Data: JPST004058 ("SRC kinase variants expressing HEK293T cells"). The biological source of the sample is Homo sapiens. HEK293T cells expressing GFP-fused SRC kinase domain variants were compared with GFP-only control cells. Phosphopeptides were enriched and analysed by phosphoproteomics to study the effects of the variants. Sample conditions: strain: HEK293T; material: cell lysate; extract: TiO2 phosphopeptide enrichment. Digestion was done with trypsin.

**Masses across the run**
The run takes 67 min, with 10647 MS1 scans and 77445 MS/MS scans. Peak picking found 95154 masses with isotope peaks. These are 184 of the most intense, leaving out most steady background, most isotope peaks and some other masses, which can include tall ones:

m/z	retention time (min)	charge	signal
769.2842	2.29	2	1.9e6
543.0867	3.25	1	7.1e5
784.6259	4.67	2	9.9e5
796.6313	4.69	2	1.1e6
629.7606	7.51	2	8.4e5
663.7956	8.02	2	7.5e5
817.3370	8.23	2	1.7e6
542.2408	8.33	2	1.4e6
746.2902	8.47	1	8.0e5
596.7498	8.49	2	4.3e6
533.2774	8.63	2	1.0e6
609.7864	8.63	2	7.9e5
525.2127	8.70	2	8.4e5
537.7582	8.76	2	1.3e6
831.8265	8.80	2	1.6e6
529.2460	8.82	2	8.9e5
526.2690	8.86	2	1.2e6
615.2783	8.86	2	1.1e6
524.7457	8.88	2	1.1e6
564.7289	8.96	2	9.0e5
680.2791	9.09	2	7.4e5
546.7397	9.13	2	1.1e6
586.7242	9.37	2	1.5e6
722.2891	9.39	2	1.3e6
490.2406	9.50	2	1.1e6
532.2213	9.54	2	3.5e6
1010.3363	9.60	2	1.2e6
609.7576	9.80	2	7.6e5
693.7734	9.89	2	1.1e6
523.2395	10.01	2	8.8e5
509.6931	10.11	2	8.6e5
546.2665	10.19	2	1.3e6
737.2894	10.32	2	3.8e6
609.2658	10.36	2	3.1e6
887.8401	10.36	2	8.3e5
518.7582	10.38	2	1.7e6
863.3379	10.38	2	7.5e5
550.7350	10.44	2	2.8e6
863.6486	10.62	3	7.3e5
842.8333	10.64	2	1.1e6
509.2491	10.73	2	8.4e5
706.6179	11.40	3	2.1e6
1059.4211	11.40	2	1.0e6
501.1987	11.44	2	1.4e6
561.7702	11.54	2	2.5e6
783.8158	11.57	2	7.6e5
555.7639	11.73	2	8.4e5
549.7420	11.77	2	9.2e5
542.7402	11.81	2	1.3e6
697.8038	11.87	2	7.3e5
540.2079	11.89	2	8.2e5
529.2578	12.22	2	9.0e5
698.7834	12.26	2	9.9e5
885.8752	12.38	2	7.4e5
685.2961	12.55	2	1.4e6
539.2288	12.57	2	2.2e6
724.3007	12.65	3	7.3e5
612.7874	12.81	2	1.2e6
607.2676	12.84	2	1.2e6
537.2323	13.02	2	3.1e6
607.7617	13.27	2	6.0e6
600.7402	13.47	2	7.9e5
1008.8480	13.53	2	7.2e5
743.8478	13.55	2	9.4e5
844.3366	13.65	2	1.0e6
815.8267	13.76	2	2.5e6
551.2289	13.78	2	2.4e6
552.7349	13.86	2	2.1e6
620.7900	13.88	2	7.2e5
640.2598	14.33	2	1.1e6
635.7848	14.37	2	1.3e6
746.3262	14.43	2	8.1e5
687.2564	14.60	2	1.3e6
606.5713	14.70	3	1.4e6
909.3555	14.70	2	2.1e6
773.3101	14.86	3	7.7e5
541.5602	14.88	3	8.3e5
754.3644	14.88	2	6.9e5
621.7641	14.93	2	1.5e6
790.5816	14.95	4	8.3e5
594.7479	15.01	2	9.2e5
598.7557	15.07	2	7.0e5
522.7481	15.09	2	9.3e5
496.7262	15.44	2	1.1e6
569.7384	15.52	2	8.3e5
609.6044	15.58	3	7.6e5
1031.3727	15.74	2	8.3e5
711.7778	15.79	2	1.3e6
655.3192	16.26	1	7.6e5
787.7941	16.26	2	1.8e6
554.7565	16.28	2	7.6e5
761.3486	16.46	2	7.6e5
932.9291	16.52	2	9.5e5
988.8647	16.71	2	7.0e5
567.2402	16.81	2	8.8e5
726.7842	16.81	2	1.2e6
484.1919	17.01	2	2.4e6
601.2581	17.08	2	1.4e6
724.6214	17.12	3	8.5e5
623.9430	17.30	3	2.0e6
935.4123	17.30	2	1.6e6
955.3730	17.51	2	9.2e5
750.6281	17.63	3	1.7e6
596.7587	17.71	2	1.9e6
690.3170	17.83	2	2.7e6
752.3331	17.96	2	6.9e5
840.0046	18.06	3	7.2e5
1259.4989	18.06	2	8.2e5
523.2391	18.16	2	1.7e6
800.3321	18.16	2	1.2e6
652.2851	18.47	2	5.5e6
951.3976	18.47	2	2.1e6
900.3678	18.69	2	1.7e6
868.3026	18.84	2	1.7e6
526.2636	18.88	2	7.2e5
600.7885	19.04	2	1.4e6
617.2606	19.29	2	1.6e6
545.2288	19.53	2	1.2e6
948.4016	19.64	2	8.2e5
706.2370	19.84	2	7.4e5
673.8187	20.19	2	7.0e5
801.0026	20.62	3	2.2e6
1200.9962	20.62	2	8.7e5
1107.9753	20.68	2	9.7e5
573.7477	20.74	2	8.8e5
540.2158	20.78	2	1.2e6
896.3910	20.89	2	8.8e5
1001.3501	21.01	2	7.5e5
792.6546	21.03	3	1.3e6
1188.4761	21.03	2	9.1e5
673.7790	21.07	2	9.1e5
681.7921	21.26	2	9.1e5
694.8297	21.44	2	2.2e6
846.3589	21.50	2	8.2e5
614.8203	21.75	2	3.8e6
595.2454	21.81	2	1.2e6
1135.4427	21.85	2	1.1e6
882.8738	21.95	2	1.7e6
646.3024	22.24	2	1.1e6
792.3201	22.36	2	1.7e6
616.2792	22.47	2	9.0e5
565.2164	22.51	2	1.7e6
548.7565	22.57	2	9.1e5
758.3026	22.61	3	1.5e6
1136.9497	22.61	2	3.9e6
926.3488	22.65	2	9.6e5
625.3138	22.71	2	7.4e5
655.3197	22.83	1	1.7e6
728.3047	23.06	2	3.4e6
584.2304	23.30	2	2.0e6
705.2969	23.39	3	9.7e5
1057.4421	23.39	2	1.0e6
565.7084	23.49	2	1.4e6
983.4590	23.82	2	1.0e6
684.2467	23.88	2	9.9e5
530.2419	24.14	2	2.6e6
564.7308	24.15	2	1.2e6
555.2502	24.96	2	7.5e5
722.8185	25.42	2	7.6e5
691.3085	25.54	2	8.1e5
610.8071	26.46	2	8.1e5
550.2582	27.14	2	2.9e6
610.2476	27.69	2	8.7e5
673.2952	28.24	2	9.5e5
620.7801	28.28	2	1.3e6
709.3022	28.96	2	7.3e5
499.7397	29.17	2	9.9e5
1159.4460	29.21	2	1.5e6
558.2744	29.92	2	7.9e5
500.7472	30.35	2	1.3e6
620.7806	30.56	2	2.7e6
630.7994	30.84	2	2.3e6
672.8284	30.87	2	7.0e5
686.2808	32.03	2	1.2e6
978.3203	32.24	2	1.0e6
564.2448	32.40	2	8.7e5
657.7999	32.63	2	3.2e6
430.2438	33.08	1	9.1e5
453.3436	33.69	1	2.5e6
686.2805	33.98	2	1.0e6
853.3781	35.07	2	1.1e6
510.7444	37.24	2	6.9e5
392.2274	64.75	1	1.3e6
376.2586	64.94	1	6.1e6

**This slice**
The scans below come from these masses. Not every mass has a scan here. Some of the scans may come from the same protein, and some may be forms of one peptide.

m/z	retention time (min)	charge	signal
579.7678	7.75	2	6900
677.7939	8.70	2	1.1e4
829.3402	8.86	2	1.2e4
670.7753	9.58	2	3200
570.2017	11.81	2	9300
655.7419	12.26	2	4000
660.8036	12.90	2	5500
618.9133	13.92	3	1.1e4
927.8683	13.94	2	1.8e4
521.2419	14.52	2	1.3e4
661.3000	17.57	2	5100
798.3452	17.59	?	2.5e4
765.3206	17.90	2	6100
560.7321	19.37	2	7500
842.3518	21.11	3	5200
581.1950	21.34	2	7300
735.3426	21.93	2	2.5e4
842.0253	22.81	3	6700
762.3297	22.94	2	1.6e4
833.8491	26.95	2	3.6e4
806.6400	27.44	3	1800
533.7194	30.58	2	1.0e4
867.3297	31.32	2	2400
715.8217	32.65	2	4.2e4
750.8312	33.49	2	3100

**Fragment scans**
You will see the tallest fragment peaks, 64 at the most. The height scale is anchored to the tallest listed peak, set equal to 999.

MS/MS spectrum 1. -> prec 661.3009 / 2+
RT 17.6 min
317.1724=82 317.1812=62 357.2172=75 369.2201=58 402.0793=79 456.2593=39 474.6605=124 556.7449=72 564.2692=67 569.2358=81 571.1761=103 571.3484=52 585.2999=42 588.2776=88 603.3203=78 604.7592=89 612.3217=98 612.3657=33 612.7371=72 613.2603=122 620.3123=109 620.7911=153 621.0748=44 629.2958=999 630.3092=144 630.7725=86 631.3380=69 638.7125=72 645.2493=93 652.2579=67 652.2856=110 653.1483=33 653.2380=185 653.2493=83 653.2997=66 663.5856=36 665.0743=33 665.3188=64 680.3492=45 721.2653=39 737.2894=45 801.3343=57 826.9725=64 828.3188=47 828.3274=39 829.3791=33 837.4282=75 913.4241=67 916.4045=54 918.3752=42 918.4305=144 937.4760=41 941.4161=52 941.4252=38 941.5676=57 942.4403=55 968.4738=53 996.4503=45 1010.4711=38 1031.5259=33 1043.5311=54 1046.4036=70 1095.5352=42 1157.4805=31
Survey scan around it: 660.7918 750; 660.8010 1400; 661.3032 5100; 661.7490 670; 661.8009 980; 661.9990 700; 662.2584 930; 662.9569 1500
Best hit: ALRDEY[Phospho]IM[Oxidation]SK
Confidence: fairly confident, 90%
Protein: Serine/threonine-protein kinase Chk2 (CHEK2, O96017)
Peak identities: y3-CH4SO 317.1812; b4 456.2593; y8 2+ 569.2358; b5 585.2999; parent-CH4SO 2+ 629.2958; parent-H2O 2+ 652.2856; y5 737.2894; b6 828.3274; a7 913.4241; b7 941.4161; b9-H2O 1157.4805

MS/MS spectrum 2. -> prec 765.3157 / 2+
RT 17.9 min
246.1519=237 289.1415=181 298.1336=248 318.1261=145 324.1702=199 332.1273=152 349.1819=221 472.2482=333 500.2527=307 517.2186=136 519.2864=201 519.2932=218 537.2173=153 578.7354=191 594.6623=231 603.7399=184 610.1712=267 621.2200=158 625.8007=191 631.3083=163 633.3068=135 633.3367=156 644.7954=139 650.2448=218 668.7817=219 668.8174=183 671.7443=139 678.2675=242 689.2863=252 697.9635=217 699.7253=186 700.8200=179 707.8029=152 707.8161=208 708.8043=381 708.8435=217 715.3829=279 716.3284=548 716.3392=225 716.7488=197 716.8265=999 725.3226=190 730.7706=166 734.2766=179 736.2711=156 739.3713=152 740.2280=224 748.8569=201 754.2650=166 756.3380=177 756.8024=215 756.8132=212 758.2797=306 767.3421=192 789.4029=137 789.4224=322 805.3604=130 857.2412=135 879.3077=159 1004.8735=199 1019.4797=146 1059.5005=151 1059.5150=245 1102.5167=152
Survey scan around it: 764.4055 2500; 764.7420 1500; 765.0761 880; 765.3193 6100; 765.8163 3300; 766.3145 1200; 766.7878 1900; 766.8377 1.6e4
Best hit: GGAGS[Phospho]GNC[Carbamidomethyl]GGGVGISSR
Confidence: tentative, 60%
Competing matches: something unlisted - tentative, 40%
Protein: Zinc finger protein 654 (ZNF654, Q8IZM8), if the peptide is right
Peak identities: y3 349.1819; y5 519.2864; y8-NH3 715.3829; parent-H3PO4 2+ 716.3284; parent-NH3 2+ 756.8024; y9 789.4224; y12-H2O 1102.5167

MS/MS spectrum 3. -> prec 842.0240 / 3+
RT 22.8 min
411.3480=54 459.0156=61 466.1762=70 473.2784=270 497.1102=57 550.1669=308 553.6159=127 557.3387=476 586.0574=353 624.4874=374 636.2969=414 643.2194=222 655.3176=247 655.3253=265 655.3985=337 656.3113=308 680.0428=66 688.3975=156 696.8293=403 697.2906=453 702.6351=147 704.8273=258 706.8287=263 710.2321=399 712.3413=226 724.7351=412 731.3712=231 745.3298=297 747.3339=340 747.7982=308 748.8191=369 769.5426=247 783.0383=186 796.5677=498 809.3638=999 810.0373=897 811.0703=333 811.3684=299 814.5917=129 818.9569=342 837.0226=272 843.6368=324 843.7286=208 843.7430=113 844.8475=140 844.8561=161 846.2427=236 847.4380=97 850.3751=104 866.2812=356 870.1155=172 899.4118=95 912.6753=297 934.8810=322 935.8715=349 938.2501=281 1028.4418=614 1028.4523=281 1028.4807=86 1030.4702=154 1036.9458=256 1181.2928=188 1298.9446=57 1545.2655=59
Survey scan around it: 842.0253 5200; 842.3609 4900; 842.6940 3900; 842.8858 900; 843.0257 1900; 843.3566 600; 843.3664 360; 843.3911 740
Best hit: NSSYVHGGLDS[Phospho]NGKPADAVY[Phospho]GQK
Confidence: tentative, 45%
Competing matches: NSSY[Phospho]VHGGLDSNGKPADAVY[Phospho]GQK - doubtful, 10%; something unlisted - tentative, 45%
The peaks do not settle the modification site.
Protein: Ras GTPase-activating protein-binding protein 1 (G3BP1, Q13283), if the peptide is right
Peak identities for the first candidate: b7 745.3298; y13 2+ 747.7982; b14 2+ 748.8191; parent-H3PO4 3+ 809.3638; y9 1028.4418; b10 1030.4702; y19 2+ 1036.9458

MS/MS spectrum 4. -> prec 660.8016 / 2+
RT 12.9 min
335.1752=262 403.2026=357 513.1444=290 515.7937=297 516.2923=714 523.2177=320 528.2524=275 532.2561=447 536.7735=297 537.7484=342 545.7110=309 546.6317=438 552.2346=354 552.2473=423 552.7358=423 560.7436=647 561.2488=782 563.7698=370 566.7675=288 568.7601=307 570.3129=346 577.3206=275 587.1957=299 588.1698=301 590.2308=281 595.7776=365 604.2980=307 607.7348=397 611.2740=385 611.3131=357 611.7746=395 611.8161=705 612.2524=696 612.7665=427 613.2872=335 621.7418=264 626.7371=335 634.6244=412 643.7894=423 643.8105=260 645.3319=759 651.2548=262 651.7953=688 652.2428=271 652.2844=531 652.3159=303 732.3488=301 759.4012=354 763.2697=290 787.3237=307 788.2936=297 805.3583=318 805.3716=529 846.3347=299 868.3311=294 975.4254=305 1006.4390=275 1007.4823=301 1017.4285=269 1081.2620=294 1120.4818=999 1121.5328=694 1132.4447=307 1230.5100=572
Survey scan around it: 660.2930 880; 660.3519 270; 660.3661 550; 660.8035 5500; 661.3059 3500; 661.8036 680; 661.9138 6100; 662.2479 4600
Best hit: TVNSNC[Carbamidomethyl]EINNR
Confidence: confident, 99%
Protein: Pericentriolar material 1 protein (PCM1, Q15154)
Peak identities: y3 403.2026; y4 516.2923; y9-NH3 2+ 552.2346; y9-NH3 2+ isotope 552.7358; y9 2+ 560.7436; y9 2+ isotope 561.2488; y5 645.3319; parent-H2O 2+ 651.7953; parent-NH3 2+ 652.2844; b7-NH3 788.2936; y6 805.3583; y8 1006.4390; y9 1120.4818

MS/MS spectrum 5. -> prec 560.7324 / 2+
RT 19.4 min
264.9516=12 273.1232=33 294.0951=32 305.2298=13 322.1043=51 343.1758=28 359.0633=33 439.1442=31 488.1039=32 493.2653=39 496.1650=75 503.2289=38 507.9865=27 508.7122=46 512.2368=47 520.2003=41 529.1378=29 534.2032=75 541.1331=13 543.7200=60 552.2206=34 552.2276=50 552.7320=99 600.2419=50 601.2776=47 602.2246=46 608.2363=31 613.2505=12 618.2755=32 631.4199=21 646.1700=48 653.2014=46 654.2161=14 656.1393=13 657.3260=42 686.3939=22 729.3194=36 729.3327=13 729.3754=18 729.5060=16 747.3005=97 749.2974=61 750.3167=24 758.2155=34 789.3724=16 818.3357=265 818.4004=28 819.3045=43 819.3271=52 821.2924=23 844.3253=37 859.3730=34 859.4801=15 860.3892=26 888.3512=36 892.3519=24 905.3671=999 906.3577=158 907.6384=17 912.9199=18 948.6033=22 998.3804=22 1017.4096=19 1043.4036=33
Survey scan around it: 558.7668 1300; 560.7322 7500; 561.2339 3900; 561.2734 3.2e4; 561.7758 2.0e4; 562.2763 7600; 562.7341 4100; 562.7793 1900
Best hit: SQSAEDY[Phospho]LK
Confidence: confident, 98%
Protein: Ubinuclein-2 (UBN2, Q6ZU65)
Peak identities: internal DY[Phospho] 359.0633; internal EDY[Phospho] 488.1039; y3 503.2289; y8-NH3 2+ 508.7122; parent-NH3 2+ 552.2206; y4-H2O 600.2419; y5 747.3005; y6 818.3357; y7-NH3 888.3512; y7 905.3671

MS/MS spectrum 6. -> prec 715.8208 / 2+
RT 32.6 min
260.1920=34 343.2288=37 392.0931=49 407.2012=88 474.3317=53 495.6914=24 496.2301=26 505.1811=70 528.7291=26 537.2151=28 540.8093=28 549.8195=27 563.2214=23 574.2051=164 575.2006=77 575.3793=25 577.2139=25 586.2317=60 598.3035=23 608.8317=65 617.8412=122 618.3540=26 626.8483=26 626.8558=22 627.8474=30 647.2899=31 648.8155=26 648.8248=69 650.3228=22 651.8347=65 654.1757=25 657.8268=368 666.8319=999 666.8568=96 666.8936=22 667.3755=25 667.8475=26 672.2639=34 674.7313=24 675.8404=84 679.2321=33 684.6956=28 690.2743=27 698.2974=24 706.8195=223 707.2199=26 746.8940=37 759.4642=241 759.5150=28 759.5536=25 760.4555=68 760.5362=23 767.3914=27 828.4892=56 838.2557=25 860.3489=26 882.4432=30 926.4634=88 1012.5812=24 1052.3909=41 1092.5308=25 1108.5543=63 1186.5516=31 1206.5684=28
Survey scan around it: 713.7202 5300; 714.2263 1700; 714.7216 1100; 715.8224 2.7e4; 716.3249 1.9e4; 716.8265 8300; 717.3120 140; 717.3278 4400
Best hit: HSS[Phospho]IS[Phospho]PSTLTLK
Confidence: leaning, 65%
Competing matches: HS[Phospho]SIS[Phospho]PSTLTLK - doubtful, 30%
The peaks do not settle the modification site.
Protein: Cyclin-dependent kinase 13 (CDK13, Q14004)
Peak identities for the first candidate: y2 260.1920; y3-H2O 343.2288; b3 392.0931; b4-H3PO4 407.2012; y4 474.3317; b4 505.1811; b5-H3PO4 574.2051; y5 575.3793; b10-H2O 2+ 577.2139; b10 2+ 586.2317; y11-H3PO4 2+ 598.3035; y11 2+ 647.2899; b5-H2O 654.1757; parent-H3PO4 2+ 666.8319; parent-H2O 2+ 706.8195; y7 759.4642; y8-H3PO4 828.4892; b7-H2O 838.2557; y8 926.4634; b9-H2O 1052.3909; y10-H3PO4 1108.5543; b11-H3PO4 1186.5516

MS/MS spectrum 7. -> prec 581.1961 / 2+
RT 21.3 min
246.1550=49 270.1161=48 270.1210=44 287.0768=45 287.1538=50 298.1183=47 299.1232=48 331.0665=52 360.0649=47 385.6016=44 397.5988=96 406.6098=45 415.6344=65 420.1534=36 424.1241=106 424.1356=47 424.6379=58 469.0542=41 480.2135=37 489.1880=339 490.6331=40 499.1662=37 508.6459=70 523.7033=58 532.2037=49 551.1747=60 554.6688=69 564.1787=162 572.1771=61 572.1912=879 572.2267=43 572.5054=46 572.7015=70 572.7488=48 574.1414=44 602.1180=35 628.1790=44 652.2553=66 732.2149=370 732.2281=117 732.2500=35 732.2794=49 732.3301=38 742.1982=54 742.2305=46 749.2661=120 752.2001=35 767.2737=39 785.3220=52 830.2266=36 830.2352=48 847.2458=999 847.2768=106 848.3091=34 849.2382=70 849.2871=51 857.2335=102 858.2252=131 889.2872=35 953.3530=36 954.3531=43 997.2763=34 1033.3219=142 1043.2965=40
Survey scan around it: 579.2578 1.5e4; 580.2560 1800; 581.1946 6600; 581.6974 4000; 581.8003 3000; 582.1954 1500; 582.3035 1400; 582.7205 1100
Best hit: QWDY[Phospho]Y[Phospho]AR
Confidence: confident, 99%
Protein: Pre-mRNA 3'-end-processing factor FIP1 (FIP1L1, Q6UN15)
Peak identities: y2 246.1550; a2 287.1538; b2-NH3 298.1183; y5 2+ 424.1241; y3 489.1880; y6-NH3 2+ 508.6459; parent-H3PO4 2+ 532.2037; parent-H2O 2+ 572.1912; y4 732.2149; y5-NH3 830.2266; y5 847.2458; y6 1033.3219

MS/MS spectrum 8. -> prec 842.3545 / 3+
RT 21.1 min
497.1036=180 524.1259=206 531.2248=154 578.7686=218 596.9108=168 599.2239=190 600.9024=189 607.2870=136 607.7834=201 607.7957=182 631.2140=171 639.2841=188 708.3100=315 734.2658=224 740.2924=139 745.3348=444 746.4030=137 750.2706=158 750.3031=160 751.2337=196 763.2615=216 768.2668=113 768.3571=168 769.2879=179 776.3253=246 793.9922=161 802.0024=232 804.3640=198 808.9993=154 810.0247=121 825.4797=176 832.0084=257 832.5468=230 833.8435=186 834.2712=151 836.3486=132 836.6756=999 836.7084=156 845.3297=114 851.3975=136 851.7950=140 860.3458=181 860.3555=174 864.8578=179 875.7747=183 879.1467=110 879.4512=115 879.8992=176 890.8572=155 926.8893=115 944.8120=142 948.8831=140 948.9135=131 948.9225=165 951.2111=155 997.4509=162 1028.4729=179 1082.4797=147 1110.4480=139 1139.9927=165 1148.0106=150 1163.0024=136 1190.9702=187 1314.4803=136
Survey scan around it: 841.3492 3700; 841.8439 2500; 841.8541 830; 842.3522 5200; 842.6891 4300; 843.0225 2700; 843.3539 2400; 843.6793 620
Best hit: NS[Phospho]SYVHGGLDSN[Deamidated]GKPADAVY[Phospho]GQK
Confidence: doubtful, 35%
Competing matches: something unlisted - leaning, 65%
Protein: Ras GTPase-activating protein-binding protein 1 (G3BP1, Q13283), if the peptide is right
Peak identities: y10 2+ 578.7686; b11 2+ 599.2239; y11 2+ 607.2870; y11 2+ isotope 607.7834; b5 631.2140; y13 2+ 708.3100; b14-H2O 2+ 740.2924; y6 745.3348; b6-H2O 750.2706; b6-NH3 751.2337; b6 768.2668; parent-H2O 3+ 836.3486; parent-NH3 3+ 836.6756; y7 860.3555; b17 2+ 890.8572; y19 2+ 997.4509

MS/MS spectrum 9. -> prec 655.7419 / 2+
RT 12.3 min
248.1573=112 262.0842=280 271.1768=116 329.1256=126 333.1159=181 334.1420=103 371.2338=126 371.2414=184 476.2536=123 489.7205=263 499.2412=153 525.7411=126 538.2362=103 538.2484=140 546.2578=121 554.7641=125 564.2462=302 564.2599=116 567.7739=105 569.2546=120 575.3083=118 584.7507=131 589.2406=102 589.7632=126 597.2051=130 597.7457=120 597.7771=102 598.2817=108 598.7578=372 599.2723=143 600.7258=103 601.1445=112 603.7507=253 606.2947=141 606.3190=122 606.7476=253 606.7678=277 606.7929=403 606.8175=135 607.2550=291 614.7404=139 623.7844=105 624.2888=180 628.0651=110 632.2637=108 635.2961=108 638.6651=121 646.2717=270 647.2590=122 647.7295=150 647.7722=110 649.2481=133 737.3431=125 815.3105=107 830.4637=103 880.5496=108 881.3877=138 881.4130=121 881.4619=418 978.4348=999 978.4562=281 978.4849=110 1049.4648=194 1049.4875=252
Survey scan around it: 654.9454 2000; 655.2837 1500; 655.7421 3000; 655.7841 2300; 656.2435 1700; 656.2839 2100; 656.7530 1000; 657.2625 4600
Best hit: TYS[Phospho]DEANQM[Oxidation]R
Confidence: leaning, 65%
Competing matches: T[Phospho]YSDEANQM[Oxidation]R - doubtful, 20%; something unlisted - doubtful, 15%
The peaks do not settle the modification site.
Protein: Rab11 family-interacting protein 5 (RAB11FIP5, Q9BXF6)
Peak identities for the first candidate: b3-H3PO4 334.1420; y4 564.2599; parent-H3PO4 2+ 606.7476; y5 635.2961; b6-H3PO4 649.2481

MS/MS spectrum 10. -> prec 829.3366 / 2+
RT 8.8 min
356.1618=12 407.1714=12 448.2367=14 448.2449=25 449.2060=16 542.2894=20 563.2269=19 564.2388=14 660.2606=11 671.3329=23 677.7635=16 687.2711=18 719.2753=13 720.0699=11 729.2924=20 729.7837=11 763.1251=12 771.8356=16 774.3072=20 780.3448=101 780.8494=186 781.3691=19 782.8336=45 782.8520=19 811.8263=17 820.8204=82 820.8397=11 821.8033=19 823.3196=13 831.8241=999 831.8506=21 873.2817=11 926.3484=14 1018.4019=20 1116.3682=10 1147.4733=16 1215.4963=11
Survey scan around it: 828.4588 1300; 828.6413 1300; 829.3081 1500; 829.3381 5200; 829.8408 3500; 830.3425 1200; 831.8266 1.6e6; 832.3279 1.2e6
Best hit: AENKVENET[Phospho]DEGDK
Confidence: fairly confident, 90%
Protein: SWI/SNF complex subunit SMARCC1 (SMARCC1, Q92922)
Peak identities: b5 542.2894; y5 563.2269; b6 671.3329; y12 2+ 729.2924; parent-H3PO4 2+ 780.3448; parent-H3PO4 2+ isotope 780.8494; parent-NH3 2+ 820.8204; y7 873.2817; y9 1116.3682

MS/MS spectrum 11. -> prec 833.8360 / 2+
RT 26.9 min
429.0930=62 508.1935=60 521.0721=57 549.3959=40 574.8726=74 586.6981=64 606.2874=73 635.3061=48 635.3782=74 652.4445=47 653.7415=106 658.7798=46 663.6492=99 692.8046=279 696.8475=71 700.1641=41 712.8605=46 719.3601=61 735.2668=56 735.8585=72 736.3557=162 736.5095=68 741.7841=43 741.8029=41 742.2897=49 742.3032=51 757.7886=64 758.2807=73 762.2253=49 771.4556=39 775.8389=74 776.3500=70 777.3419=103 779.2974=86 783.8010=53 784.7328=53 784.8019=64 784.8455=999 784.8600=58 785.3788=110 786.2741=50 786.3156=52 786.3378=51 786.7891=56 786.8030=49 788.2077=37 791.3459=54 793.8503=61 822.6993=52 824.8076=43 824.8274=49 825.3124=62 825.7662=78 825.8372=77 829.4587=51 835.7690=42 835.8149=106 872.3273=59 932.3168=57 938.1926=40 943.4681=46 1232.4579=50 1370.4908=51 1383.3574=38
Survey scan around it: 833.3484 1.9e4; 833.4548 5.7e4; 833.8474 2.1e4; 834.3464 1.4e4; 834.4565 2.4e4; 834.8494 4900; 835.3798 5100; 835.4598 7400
Best hit: SPS[Phospho]RS[Phospho]SWLSTEGGR
Confidence: doubtful, 35%
Competing matches: SPS[Phospho]RSS[Phospho]WLSTEGGR - doubtful, 30%; SPSRS[Phospho]S[Phospho]WLSTEGGR - doubtful, 15%; something unlisted - doubtful, 20%
The peaks do not settle the modification site.
Protein: Rab11 family-interacting protein 5 (RAB11FIP5, Q9BXF6), if the peptide is right
Peak identities for the first candidate: b4 508.1935; y6 606.2874; y12-H3PO4 2+ 692.8046; b6 762.2253; parent-H3PO4 2+ 784.8455; parent-H2O 2+ 824.8274

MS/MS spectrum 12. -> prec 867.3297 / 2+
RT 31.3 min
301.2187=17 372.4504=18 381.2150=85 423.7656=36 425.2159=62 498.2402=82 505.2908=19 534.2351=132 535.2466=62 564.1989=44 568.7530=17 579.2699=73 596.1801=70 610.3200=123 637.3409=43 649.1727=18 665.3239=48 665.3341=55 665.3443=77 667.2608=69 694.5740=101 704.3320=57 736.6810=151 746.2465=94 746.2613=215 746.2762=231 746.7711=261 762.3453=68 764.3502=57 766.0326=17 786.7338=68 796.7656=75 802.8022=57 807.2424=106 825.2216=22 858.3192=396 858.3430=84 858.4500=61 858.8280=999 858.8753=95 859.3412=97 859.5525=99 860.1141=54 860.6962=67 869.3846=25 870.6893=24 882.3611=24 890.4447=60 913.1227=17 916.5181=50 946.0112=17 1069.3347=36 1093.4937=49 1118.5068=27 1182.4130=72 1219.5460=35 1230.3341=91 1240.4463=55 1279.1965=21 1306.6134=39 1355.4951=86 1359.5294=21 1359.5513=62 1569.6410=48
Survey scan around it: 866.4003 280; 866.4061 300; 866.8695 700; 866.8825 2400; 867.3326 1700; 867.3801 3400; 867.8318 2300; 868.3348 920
Best hit: EIHDGLDFY[Phospho]Y[Phospho]SSK
Confidence: leaning, 70%
Competing matches: EIHDGLDFY[Phospho]YSS[Phospho]K - doubtful, 10%; EIHDGLDFY[Phospho]YS[Phospho]SK - doubtful, 5%
The peaks do not settle the modification site.
Protein: 60S ribosomal export protein NMD3 (NMD3, Q96D46)
Peak identities for the first candidate: b5-H2O 534.2351; y4 564.1989; b6 665.3239; y11 2+ 746.2613; b7-H2O 762.3453; y12 2+ 802.8022; y5 807.2424; parent-H2O 2+ 858.3192; parent-NH3 2+ 858.8280; y7 1069.3347; y8 1182.4130

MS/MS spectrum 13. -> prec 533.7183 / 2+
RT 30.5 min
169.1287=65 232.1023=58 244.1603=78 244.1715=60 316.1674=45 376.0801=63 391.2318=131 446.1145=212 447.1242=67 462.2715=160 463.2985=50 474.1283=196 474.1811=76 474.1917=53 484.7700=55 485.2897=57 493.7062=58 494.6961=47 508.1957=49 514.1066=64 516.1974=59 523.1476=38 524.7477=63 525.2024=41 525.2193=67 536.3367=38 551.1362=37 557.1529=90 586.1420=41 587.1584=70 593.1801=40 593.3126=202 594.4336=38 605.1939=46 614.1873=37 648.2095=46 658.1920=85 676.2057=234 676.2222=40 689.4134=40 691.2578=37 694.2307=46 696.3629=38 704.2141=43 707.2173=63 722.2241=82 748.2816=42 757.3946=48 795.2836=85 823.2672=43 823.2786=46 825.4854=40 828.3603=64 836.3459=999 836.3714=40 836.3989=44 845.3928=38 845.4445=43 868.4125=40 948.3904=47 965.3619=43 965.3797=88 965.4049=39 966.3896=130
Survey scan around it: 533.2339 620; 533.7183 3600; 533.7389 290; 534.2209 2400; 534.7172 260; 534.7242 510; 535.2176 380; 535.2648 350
Best hit: TEY[Phospho]MAFPK
Confidence: confident, 99%
Protein: Pericentriolar material 1 protein (PCM1, Q15154)
Peak identities: internal AFP 316.1674; y3 391.2318; internal Y[Phospho]MA 446.1145; y4 462.2715; b3 474.1283; y7-H2O 2+ 474.1917; parent-NH3 2+ 525.2024; b4-H2O 587.1584; internal Y[Phospho]MAF 593.1801; y5 593.3126; a5 648.2095; b5-H2O 658.1920; b5 676.2057; a6 795.2836; b6 823.2786; y6 836.3459; y7 965.3797

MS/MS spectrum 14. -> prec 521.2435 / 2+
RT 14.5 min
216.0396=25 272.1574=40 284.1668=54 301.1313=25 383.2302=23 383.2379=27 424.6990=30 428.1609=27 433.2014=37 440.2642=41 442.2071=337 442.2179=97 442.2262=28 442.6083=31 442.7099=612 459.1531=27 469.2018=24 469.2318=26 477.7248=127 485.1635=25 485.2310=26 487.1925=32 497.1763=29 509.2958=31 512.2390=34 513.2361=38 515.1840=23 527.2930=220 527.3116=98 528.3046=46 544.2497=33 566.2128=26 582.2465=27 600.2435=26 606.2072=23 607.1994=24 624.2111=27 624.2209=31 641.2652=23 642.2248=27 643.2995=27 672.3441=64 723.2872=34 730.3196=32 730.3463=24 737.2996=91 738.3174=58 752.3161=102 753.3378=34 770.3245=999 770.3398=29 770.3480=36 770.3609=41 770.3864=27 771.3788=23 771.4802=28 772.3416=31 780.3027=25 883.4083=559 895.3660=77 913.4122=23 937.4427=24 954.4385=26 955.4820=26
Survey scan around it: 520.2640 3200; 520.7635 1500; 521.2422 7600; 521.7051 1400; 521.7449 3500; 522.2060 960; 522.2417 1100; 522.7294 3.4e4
Best hit: SALY[Phospho]SGVHK
Confidence: confident, 99%
Protein: SAM and SH3 domain-containing protein 1 (SASH1, O94885)
Peak identities: Y(ph) immonium 216.0396; b3 272.1574; y2 284.1668; y3 383.2379; y7-H2O 2+ 433.2014; y4 440.2642; y7 2+ 442.2071; y8 2+ 477.7248; a4 487.1925; b4-H2O 497.1763; parent-H2O 2+ 512.2390; b4 515.1840; y5 527.2930; y6-H2O 752.3161; y6 770.3245; y7 883.4083; b8 895.3660; y8 954.4385

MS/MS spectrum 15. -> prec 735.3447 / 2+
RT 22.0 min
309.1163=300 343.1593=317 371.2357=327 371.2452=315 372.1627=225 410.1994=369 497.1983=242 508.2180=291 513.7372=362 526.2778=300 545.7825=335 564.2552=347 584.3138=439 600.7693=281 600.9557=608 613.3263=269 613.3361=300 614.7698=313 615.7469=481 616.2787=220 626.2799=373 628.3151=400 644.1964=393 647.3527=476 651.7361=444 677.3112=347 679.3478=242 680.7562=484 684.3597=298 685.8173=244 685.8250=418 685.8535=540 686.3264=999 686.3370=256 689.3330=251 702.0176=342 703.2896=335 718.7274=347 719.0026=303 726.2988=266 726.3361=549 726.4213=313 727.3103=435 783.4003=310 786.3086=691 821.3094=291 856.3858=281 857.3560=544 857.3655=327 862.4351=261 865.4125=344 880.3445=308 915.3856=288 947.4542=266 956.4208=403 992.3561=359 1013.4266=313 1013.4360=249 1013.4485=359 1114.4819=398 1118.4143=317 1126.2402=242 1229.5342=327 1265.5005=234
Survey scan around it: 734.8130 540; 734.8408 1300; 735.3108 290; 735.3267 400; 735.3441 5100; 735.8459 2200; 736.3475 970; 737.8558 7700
Best hit: LQNTGVADGY[Phospho]PVR
Confidence: confident, 99%
Protein: Palladin (PALLD, Q8WX93)
Peak identities: y3 371.2357; b6 613.3263; y11 2+ 614.7698; b7 684.3597; parent-H3PO4 2+ 686.3370; parent-H2O 2+ 726.3361; y6 786.3086; y7 857.3560; y8 956.4208; y9 1013.4485; y10 1114.4819

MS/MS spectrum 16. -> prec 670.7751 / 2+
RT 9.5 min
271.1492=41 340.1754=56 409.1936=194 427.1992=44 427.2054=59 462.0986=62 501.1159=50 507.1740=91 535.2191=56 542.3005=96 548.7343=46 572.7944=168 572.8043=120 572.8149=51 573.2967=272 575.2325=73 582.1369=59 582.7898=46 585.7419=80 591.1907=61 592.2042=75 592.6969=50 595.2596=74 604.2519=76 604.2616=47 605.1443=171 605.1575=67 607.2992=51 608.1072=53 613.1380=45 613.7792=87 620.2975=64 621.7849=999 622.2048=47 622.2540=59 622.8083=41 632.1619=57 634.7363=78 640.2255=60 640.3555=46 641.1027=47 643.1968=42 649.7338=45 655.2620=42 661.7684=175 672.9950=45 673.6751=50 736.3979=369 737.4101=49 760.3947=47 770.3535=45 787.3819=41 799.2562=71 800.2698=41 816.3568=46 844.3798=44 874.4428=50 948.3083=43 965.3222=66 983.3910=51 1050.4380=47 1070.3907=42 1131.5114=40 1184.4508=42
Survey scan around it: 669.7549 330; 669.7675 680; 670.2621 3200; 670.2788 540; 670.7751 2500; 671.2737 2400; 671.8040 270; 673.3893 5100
Best hit: RNS[Phospho]S[Phospho]PPPSPNK
Confidence: confident, 98%
Protein: Plasma membrane calcium-transporting ATPase 1 (ATP2B1, P20020)
Peak identities: b2 271.1492; b3-H3PO4 340.1754; b4-H3PO4 507.1740; y5 542.3005; b10-H3PO4 2+ 548.7343; b4 605.1443; parent-H3PO4 2+ 621.7849; parent-H2O 2+ 661.7684; y7 736.3979; b6 799.2562; b8-H2O 965.3222; y9 1070.3907; y10 1184.4508

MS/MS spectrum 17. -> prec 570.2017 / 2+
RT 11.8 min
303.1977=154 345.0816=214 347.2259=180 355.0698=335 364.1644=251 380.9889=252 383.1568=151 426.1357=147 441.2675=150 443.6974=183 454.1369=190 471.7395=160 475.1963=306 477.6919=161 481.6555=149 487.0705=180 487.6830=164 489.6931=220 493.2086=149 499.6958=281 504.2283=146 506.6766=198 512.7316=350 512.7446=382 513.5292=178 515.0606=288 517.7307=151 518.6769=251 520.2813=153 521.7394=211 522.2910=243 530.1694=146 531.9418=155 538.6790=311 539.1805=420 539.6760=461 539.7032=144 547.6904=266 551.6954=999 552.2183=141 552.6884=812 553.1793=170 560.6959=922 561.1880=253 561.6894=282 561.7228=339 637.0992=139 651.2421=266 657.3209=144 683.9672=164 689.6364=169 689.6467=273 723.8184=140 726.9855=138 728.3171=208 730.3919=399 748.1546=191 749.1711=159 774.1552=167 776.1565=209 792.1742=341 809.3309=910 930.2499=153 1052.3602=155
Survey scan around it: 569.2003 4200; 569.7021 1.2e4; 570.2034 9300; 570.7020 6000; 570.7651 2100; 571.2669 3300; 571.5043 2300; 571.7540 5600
Best hit: SY[Phospho]GC[Carbamidomethyl]VEC[Carbamidomethyl]GK
Confidence: tentative, 55%
Competing matches: S[Phospho]YGC[Carbamidomethyl]VEC[Carbamidomethyl]GK - doubtful, 35%
The peaks do not settle the modification site.
Protein: Zinc finger and SCAN domain-containing protein 25 (ZSCAN25, Q6NSZ9)
Peak identities for the first candidate: y3 364.1644; y4-H2O 475.1963; y4 493.2086; parent-H2O 2+ 561.1880; parent-NH3 2+ 561.6894; y7 809.3309; y8 1052.3602

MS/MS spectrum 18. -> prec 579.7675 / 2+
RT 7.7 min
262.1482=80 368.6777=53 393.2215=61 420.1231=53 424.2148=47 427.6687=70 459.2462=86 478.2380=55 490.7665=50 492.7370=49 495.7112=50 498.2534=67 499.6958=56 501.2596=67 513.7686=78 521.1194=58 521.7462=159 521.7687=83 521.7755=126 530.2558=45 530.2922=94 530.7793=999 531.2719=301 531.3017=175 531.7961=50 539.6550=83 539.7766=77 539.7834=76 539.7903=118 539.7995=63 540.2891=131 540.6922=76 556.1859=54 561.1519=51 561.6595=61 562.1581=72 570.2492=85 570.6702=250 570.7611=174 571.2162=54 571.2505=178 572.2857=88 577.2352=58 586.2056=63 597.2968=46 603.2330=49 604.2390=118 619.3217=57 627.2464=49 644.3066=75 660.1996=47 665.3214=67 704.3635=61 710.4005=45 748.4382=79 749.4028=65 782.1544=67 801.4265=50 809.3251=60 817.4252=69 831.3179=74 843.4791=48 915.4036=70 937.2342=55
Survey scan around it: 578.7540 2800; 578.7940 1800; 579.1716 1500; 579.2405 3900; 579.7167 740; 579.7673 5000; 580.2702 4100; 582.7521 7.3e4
Best hit: SRS[Phospho]TNTAVSR
Confidence: doubtful, 25%
Competing matches: SRSTNT[Phospho]AVSR - doubtful, 15%; SRST[Phospho]NTAVSR - doubtful, 10%; something unlisted - tentative, 50%
The peaks do not settle the modification site.
Protein: Arginine and glutamate-rich protein 1 (ARGLU1, Q9NWB6), if the peptide is right
Peak identities for the first candidate: y2 262.1482; parent-H3PO4 2+ 530.7793; parent-H2O 2+ 570.7611; parent-NH3 2+ 571.2505; y8-H3PO4 817.4252; y8 915.4036

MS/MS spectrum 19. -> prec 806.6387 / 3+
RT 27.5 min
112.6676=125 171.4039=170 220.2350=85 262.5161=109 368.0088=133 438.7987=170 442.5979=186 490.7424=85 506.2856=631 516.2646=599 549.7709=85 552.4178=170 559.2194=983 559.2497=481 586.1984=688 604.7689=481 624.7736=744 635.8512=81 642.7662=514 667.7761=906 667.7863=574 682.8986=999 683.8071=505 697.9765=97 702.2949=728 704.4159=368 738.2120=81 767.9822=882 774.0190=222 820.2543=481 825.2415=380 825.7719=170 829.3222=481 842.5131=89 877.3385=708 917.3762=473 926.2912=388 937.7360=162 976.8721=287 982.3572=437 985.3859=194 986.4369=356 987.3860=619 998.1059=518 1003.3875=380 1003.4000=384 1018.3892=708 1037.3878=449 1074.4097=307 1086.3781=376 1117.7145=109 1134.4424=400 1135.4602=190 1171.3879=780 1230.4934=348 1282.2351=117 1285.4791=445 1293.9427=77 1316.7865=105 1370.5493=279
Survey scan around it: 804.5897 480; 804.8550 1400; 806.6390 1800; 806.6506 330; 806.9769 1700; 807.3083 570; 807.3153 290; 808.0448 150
Best hit: RDDIEDGDSMISSATSDT[Phospho]GS[Phospho]AK
Confidence: leaning, 70%
Competing matches: RDDIEDGDSMISSATS[Phospho]DTGS[Phospho]AK - doubtful, 5%; RDDIEDGDSMISSATS[Phospho]DT[Phospho]GSAK - doubtful, 5%; something unlisted - doubtful, 20%
The peaks do not settle the modification site.
Protein: Protein polybromo-1 (PBRM1, Q86U86), if the peptide is right
Peak identities for the first candidate: y11 2+ 586.1984; b12 2+ 667.7761; b13-H2O 2+ 702.2949; y6 738.2120; y7 825.2415; y8 926.2912; b9-H2O 985.3859; b9 1003.4000; b10 1134.4424; y11 1171.3879; b11-NH3 1230.4934

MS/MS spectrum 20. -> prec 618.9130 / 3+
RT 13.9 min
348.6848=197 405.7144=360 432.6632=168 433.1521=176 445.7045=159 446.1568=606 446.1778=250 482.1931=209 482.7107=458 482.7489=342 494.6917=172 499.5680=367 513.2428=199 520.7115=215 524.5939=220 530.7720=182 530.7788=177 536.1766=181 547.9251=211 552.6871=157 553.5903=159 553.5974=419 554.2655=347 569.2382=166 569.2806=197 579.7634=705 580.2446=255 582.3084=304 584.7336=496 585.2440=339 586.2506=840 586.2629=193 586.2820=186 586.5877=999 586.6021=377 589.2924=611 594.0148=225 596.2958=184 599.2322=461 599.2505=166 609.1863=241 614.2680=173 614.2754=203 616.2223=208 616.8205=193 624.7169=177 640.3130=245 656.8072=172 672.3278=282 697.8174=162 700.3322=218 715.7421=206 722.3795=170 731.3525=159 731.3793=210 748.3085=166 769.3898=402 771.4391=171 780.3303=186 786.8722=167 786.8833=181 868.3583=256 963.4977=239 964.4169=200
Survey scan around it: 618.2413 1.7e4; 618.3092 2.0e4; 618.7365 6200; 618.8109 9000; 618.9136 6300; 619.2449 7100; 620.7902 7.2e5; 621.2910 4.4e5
Best hit: KHS[Phospho]PS[Phospho]PPPPT[Phospho]PTESR
Confidence: fairly confident, 95%
Protein: SWI/SNF complex subunit SMARCC1 (SMARCC1, Q92922)
Peak identities: b3 433.1521; b8-H3PO4 2+ 445.7045; b7 2+ 446.1568; y8 2+ 482.7107; b8 2+ 494.6917; y10-H3PO4 2+ 530.7720; y10 2+ 579.7634; b10-H3PO4 2+ 584.7336; parent-H3PO4 3+ 586.2506; parent-H3PO4 3+ isotope 586.5877; y5 589.2924; b5-H3PO4 599.2322; y11-H3PO4 2+ 614.2754; b10-H2O 2+ 624.7169; y6-H3PO4 672.3278; b13-H3PO4 2+ 748.3085; y7-H3PO4 769.3898; y9-H3PO4 963.4977; y8 964.4169

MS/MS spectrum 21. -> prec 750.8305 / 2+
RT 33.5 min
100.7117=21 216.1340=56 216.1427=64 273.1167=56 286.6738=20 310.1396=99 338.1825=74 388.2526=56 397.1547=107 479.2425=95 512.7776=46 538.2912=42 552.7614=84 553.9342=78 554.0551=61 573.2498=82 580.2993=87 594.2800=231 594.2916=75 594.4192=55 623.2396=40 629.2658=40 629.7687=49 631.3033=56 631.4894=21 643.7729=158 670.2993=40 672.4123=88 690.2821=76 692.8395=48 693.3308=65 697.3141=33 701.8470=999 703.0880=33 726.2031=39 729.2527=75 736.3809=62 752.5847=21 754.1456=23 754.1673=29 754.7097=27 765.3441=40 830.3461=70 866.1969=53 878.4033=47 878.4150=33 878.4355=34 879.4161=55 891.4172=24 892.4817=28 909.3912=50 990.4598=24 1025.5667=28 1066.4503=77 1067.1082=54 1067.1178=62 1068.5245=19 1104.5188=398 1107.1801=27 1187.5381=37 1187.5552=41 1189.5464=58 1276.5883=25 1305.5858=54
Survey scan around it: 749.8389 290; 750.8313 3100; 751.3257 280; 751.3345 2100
Best hit: SKT[Phospho]PEIY[Phospho]LAYR
Confidence: fairly confident, 95%
Protein: SWI/SNF complex subunit SMARCC1 (SMARCC1, Q92922) (or a close relative)
Peak identities: b2 216.1340; y2 338.1825; b3 397.1547; y8 2+ 552.7614; y9-H3PO4 2+ 594.2800; b5 623.2396; parent-H3PO4 2+ 701.8470; y5 765.3441; y6 878.4150; y8 1104.5188; y9-H3PO4 1187.5552

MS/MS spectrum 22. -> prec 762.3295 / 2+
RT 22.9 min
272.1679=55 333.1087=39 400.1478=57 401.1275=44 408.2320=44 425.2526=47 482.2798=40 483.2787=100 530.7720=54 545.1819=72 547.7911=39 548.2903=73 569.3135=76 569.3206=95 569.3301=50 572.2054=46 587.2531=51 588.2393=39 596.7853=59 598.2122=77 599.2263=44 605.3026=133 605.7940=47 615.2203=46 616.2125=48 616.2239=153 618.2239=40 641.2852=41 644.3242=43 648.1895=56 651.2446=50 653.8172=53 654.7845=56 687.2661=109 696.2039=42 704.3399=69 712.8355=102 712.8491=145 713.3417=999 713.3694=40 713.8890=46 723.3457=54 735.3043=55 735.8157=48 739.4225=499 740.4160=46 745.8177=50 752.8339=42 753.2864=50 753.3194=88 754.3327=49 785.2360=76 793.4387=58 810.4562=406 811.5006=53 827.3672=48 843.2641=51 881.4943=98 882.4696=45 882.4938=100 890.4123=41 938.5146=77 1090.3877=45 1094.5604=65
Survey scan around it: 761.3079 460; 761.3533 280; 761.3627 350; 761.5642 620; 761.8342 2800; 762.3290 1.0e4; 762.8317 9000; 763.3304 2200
Best hit: SEDS[Phospho]SGAAGLSGLHR
Confidence: leaning, 65%
Competing matches: SEDSS[Phospho]GAAGLSGLHR - doubtful, 35%
The peaks do not settle the modification site.
Protein: Protein polybromo-1 (PBRM1, Q86U86)
Peak identities for the first candidate: b4-H3PO4 401.1275; y3-NH3 408.2320; y4 482.2798; b6-H3PO4 545.1819; y12-H3PO4 2+ 547.7911; y5 569.3135; y12 2+ 596.7853; y13-H3PO4 2+ 605.3026; b7-H3PO4 616.2239; b8-H3PO4 687.2661; parent-H3PO4 2+ 713.3417; y7 739.4225; parent-H2O 2+ 753.3194; b8 785.2360; y8-NH3 793.4387; y8 810.4562; y9 881.4943; y9 isotope 882.4938; y10 938.5146; y12-H3PO4 1094.5604

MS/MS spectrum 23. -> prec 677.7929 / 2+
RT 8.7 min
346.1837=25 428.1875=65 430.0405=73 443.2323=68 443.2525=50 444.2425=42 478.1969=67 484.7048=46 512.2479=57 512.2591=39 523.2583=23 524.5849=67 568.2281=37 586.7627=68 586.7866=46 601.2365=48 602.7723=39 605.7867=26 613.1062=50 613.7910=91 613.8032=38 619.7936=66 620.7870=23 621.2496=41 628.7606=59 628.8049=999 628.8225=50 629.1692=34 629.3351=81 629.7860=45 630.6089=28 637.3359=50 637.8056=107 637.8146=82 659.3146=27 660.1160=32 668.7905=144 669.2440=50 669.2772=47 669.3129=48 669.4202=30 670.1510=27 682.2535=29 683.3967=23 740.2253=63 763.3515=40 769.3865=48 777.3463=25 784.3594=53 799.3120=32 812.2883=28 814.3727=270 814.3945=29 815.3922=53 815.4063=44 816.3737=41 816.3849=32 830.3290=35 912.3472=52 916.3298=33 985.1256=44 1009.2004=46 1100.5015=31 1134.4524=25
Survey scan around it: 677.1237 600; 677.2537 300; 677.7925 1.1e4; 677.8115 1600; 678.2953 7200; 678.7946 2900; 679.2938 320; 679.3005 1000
Best hit: ISGEDRSS[Phospho]PGNR
Confidence: leaning, 80%
Competing matches: ISGEDRS[Phospho]SPGNR - doubtful, 5%
The peaks do not settle the modification site.
Protein: GA-binding protein alpha chain (GABPA, Q06546)
Peak identities for the first candidate: y3 346.1837; y4 443.2323; y8 2+ 484.7048; y5-H3PO4 512.2591; y11 2+ 621.2496; parent-H3PO4 2+ 628.8049; parent-H2O 2+ 668.7905; parent-NH3 2+ 669.2772; b8-H3PO4 814.3727; b8 912.3472

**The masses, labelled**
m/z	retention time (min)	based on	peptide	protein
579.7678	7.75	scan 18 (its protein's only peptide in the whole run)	SRS[Phospho]TNTAVSR (only a guess)	ARGLU1, if the peptide is right (rests on one peptide)
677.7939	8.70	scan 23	ISGEDRSS[Phospho]PGNR (site uncertain)	GABPA
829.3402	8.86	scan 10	AENKVENET[Phospho]DEGDK	SMARCC1
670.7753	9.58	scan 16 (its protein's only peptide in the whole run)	RNS[Phospho]S[Phospho]PPPSPNK	ATP2B1 (rests on one peptide)
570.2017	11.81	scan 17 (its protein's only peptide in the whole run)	SY[Phospho]GC[Carbamidomethyl]VEC[Carbamidomethyl]GK (site uncertain)	ZSCAN25 (rests on one peptide)
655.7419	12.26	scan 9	TYS[Phospho]DEANQM[Oxidation]R (site uncertain)	RAB11FIP5
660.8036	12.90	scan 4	TVNSNC[Carbamidomethyl]EINNR	PCM1
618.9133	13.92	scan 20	KHS[Phospho]PS[Phospho]PPPPT[Phospho]PTESR	SMARCC1
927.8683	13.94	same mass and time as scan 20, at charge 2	KHS[Phospho]PS[Phospho]PPPPT[Phospho]PTESR	SMARCC1
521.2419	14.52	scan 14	SALY[Phospho]SGVHK	SASH1
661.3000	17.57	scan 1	ALRDEY[Phospho]IM[Oxidation]SK	CHEK2
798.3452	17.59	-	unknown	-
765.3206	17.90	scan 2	GGAGS[Phospho]GNC[Carbamidomethyl]GGGVGISSR (uncertain)	ZNF654, if the peptide is right
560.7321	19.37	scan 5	SQSAEDY[Phospho]LK	UBN2
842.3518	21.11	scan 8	NS[Phospho]SYVHGGLDSN[Deamidated]GKPADAVY[Phospho]GQK (only a guess)	G3BP1, if the peptide is right
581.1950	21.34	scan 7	QWDY[Phospho]Y[Phospho]AR	FIP1L1
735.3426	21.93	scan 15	LQNTGVADGY[Phospho]PVR	PALLD
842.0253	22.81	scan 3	NSSYVHGGLDS[Phospho]NGKPADAVY[Phospho]GQK (only a guess)	G3BP1, if the peptide is right
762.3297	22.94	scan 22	SEDS[Phospho]SGAAGLSGLHR (site uncertain)	PBRM1
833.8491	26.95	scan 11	SPS[Phospho]RS[Phospho]SWLSTEGGR (only a guess)	RAB11FIP5, if the peptide is right
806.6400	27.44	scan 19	RDDIEDGDSMISSATSDT[Phospho]GS[Phospho]AK (uncertain)	PBRM1, if the peptide is right
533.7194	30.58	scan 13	TEY[Phospho]MAFPK	PCM1
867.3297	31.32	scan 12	EIHDGLDFY[Phospho]Y[Phospho]SSK (site uncertain)	NMD3
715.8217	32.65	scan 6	HSS[Phospho]IS[Phospho]PSTLTLK (site uncertain)	CDK13
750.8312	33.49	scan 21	SKT[Phospho]PEIY[Phospho]LAYR	SMARCC1 (or a close relative)

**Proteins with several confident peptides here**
- Scans 4 and 13: 2 peptides of Pericentriolar material 1 protein (PCM1, Q15154). These scans cover residues 577-587 and 1174-1181 of its 2024 residues.
- Scans 10, 20 and 21: 3 peptides of SWI/SNF complex subunit SMARCC1 (SMARCC1, Q92922). These scans cover residues 326-340, 481-491 and 793-806 of its 1105 residues. 1 of the peptides could also come from a close relative.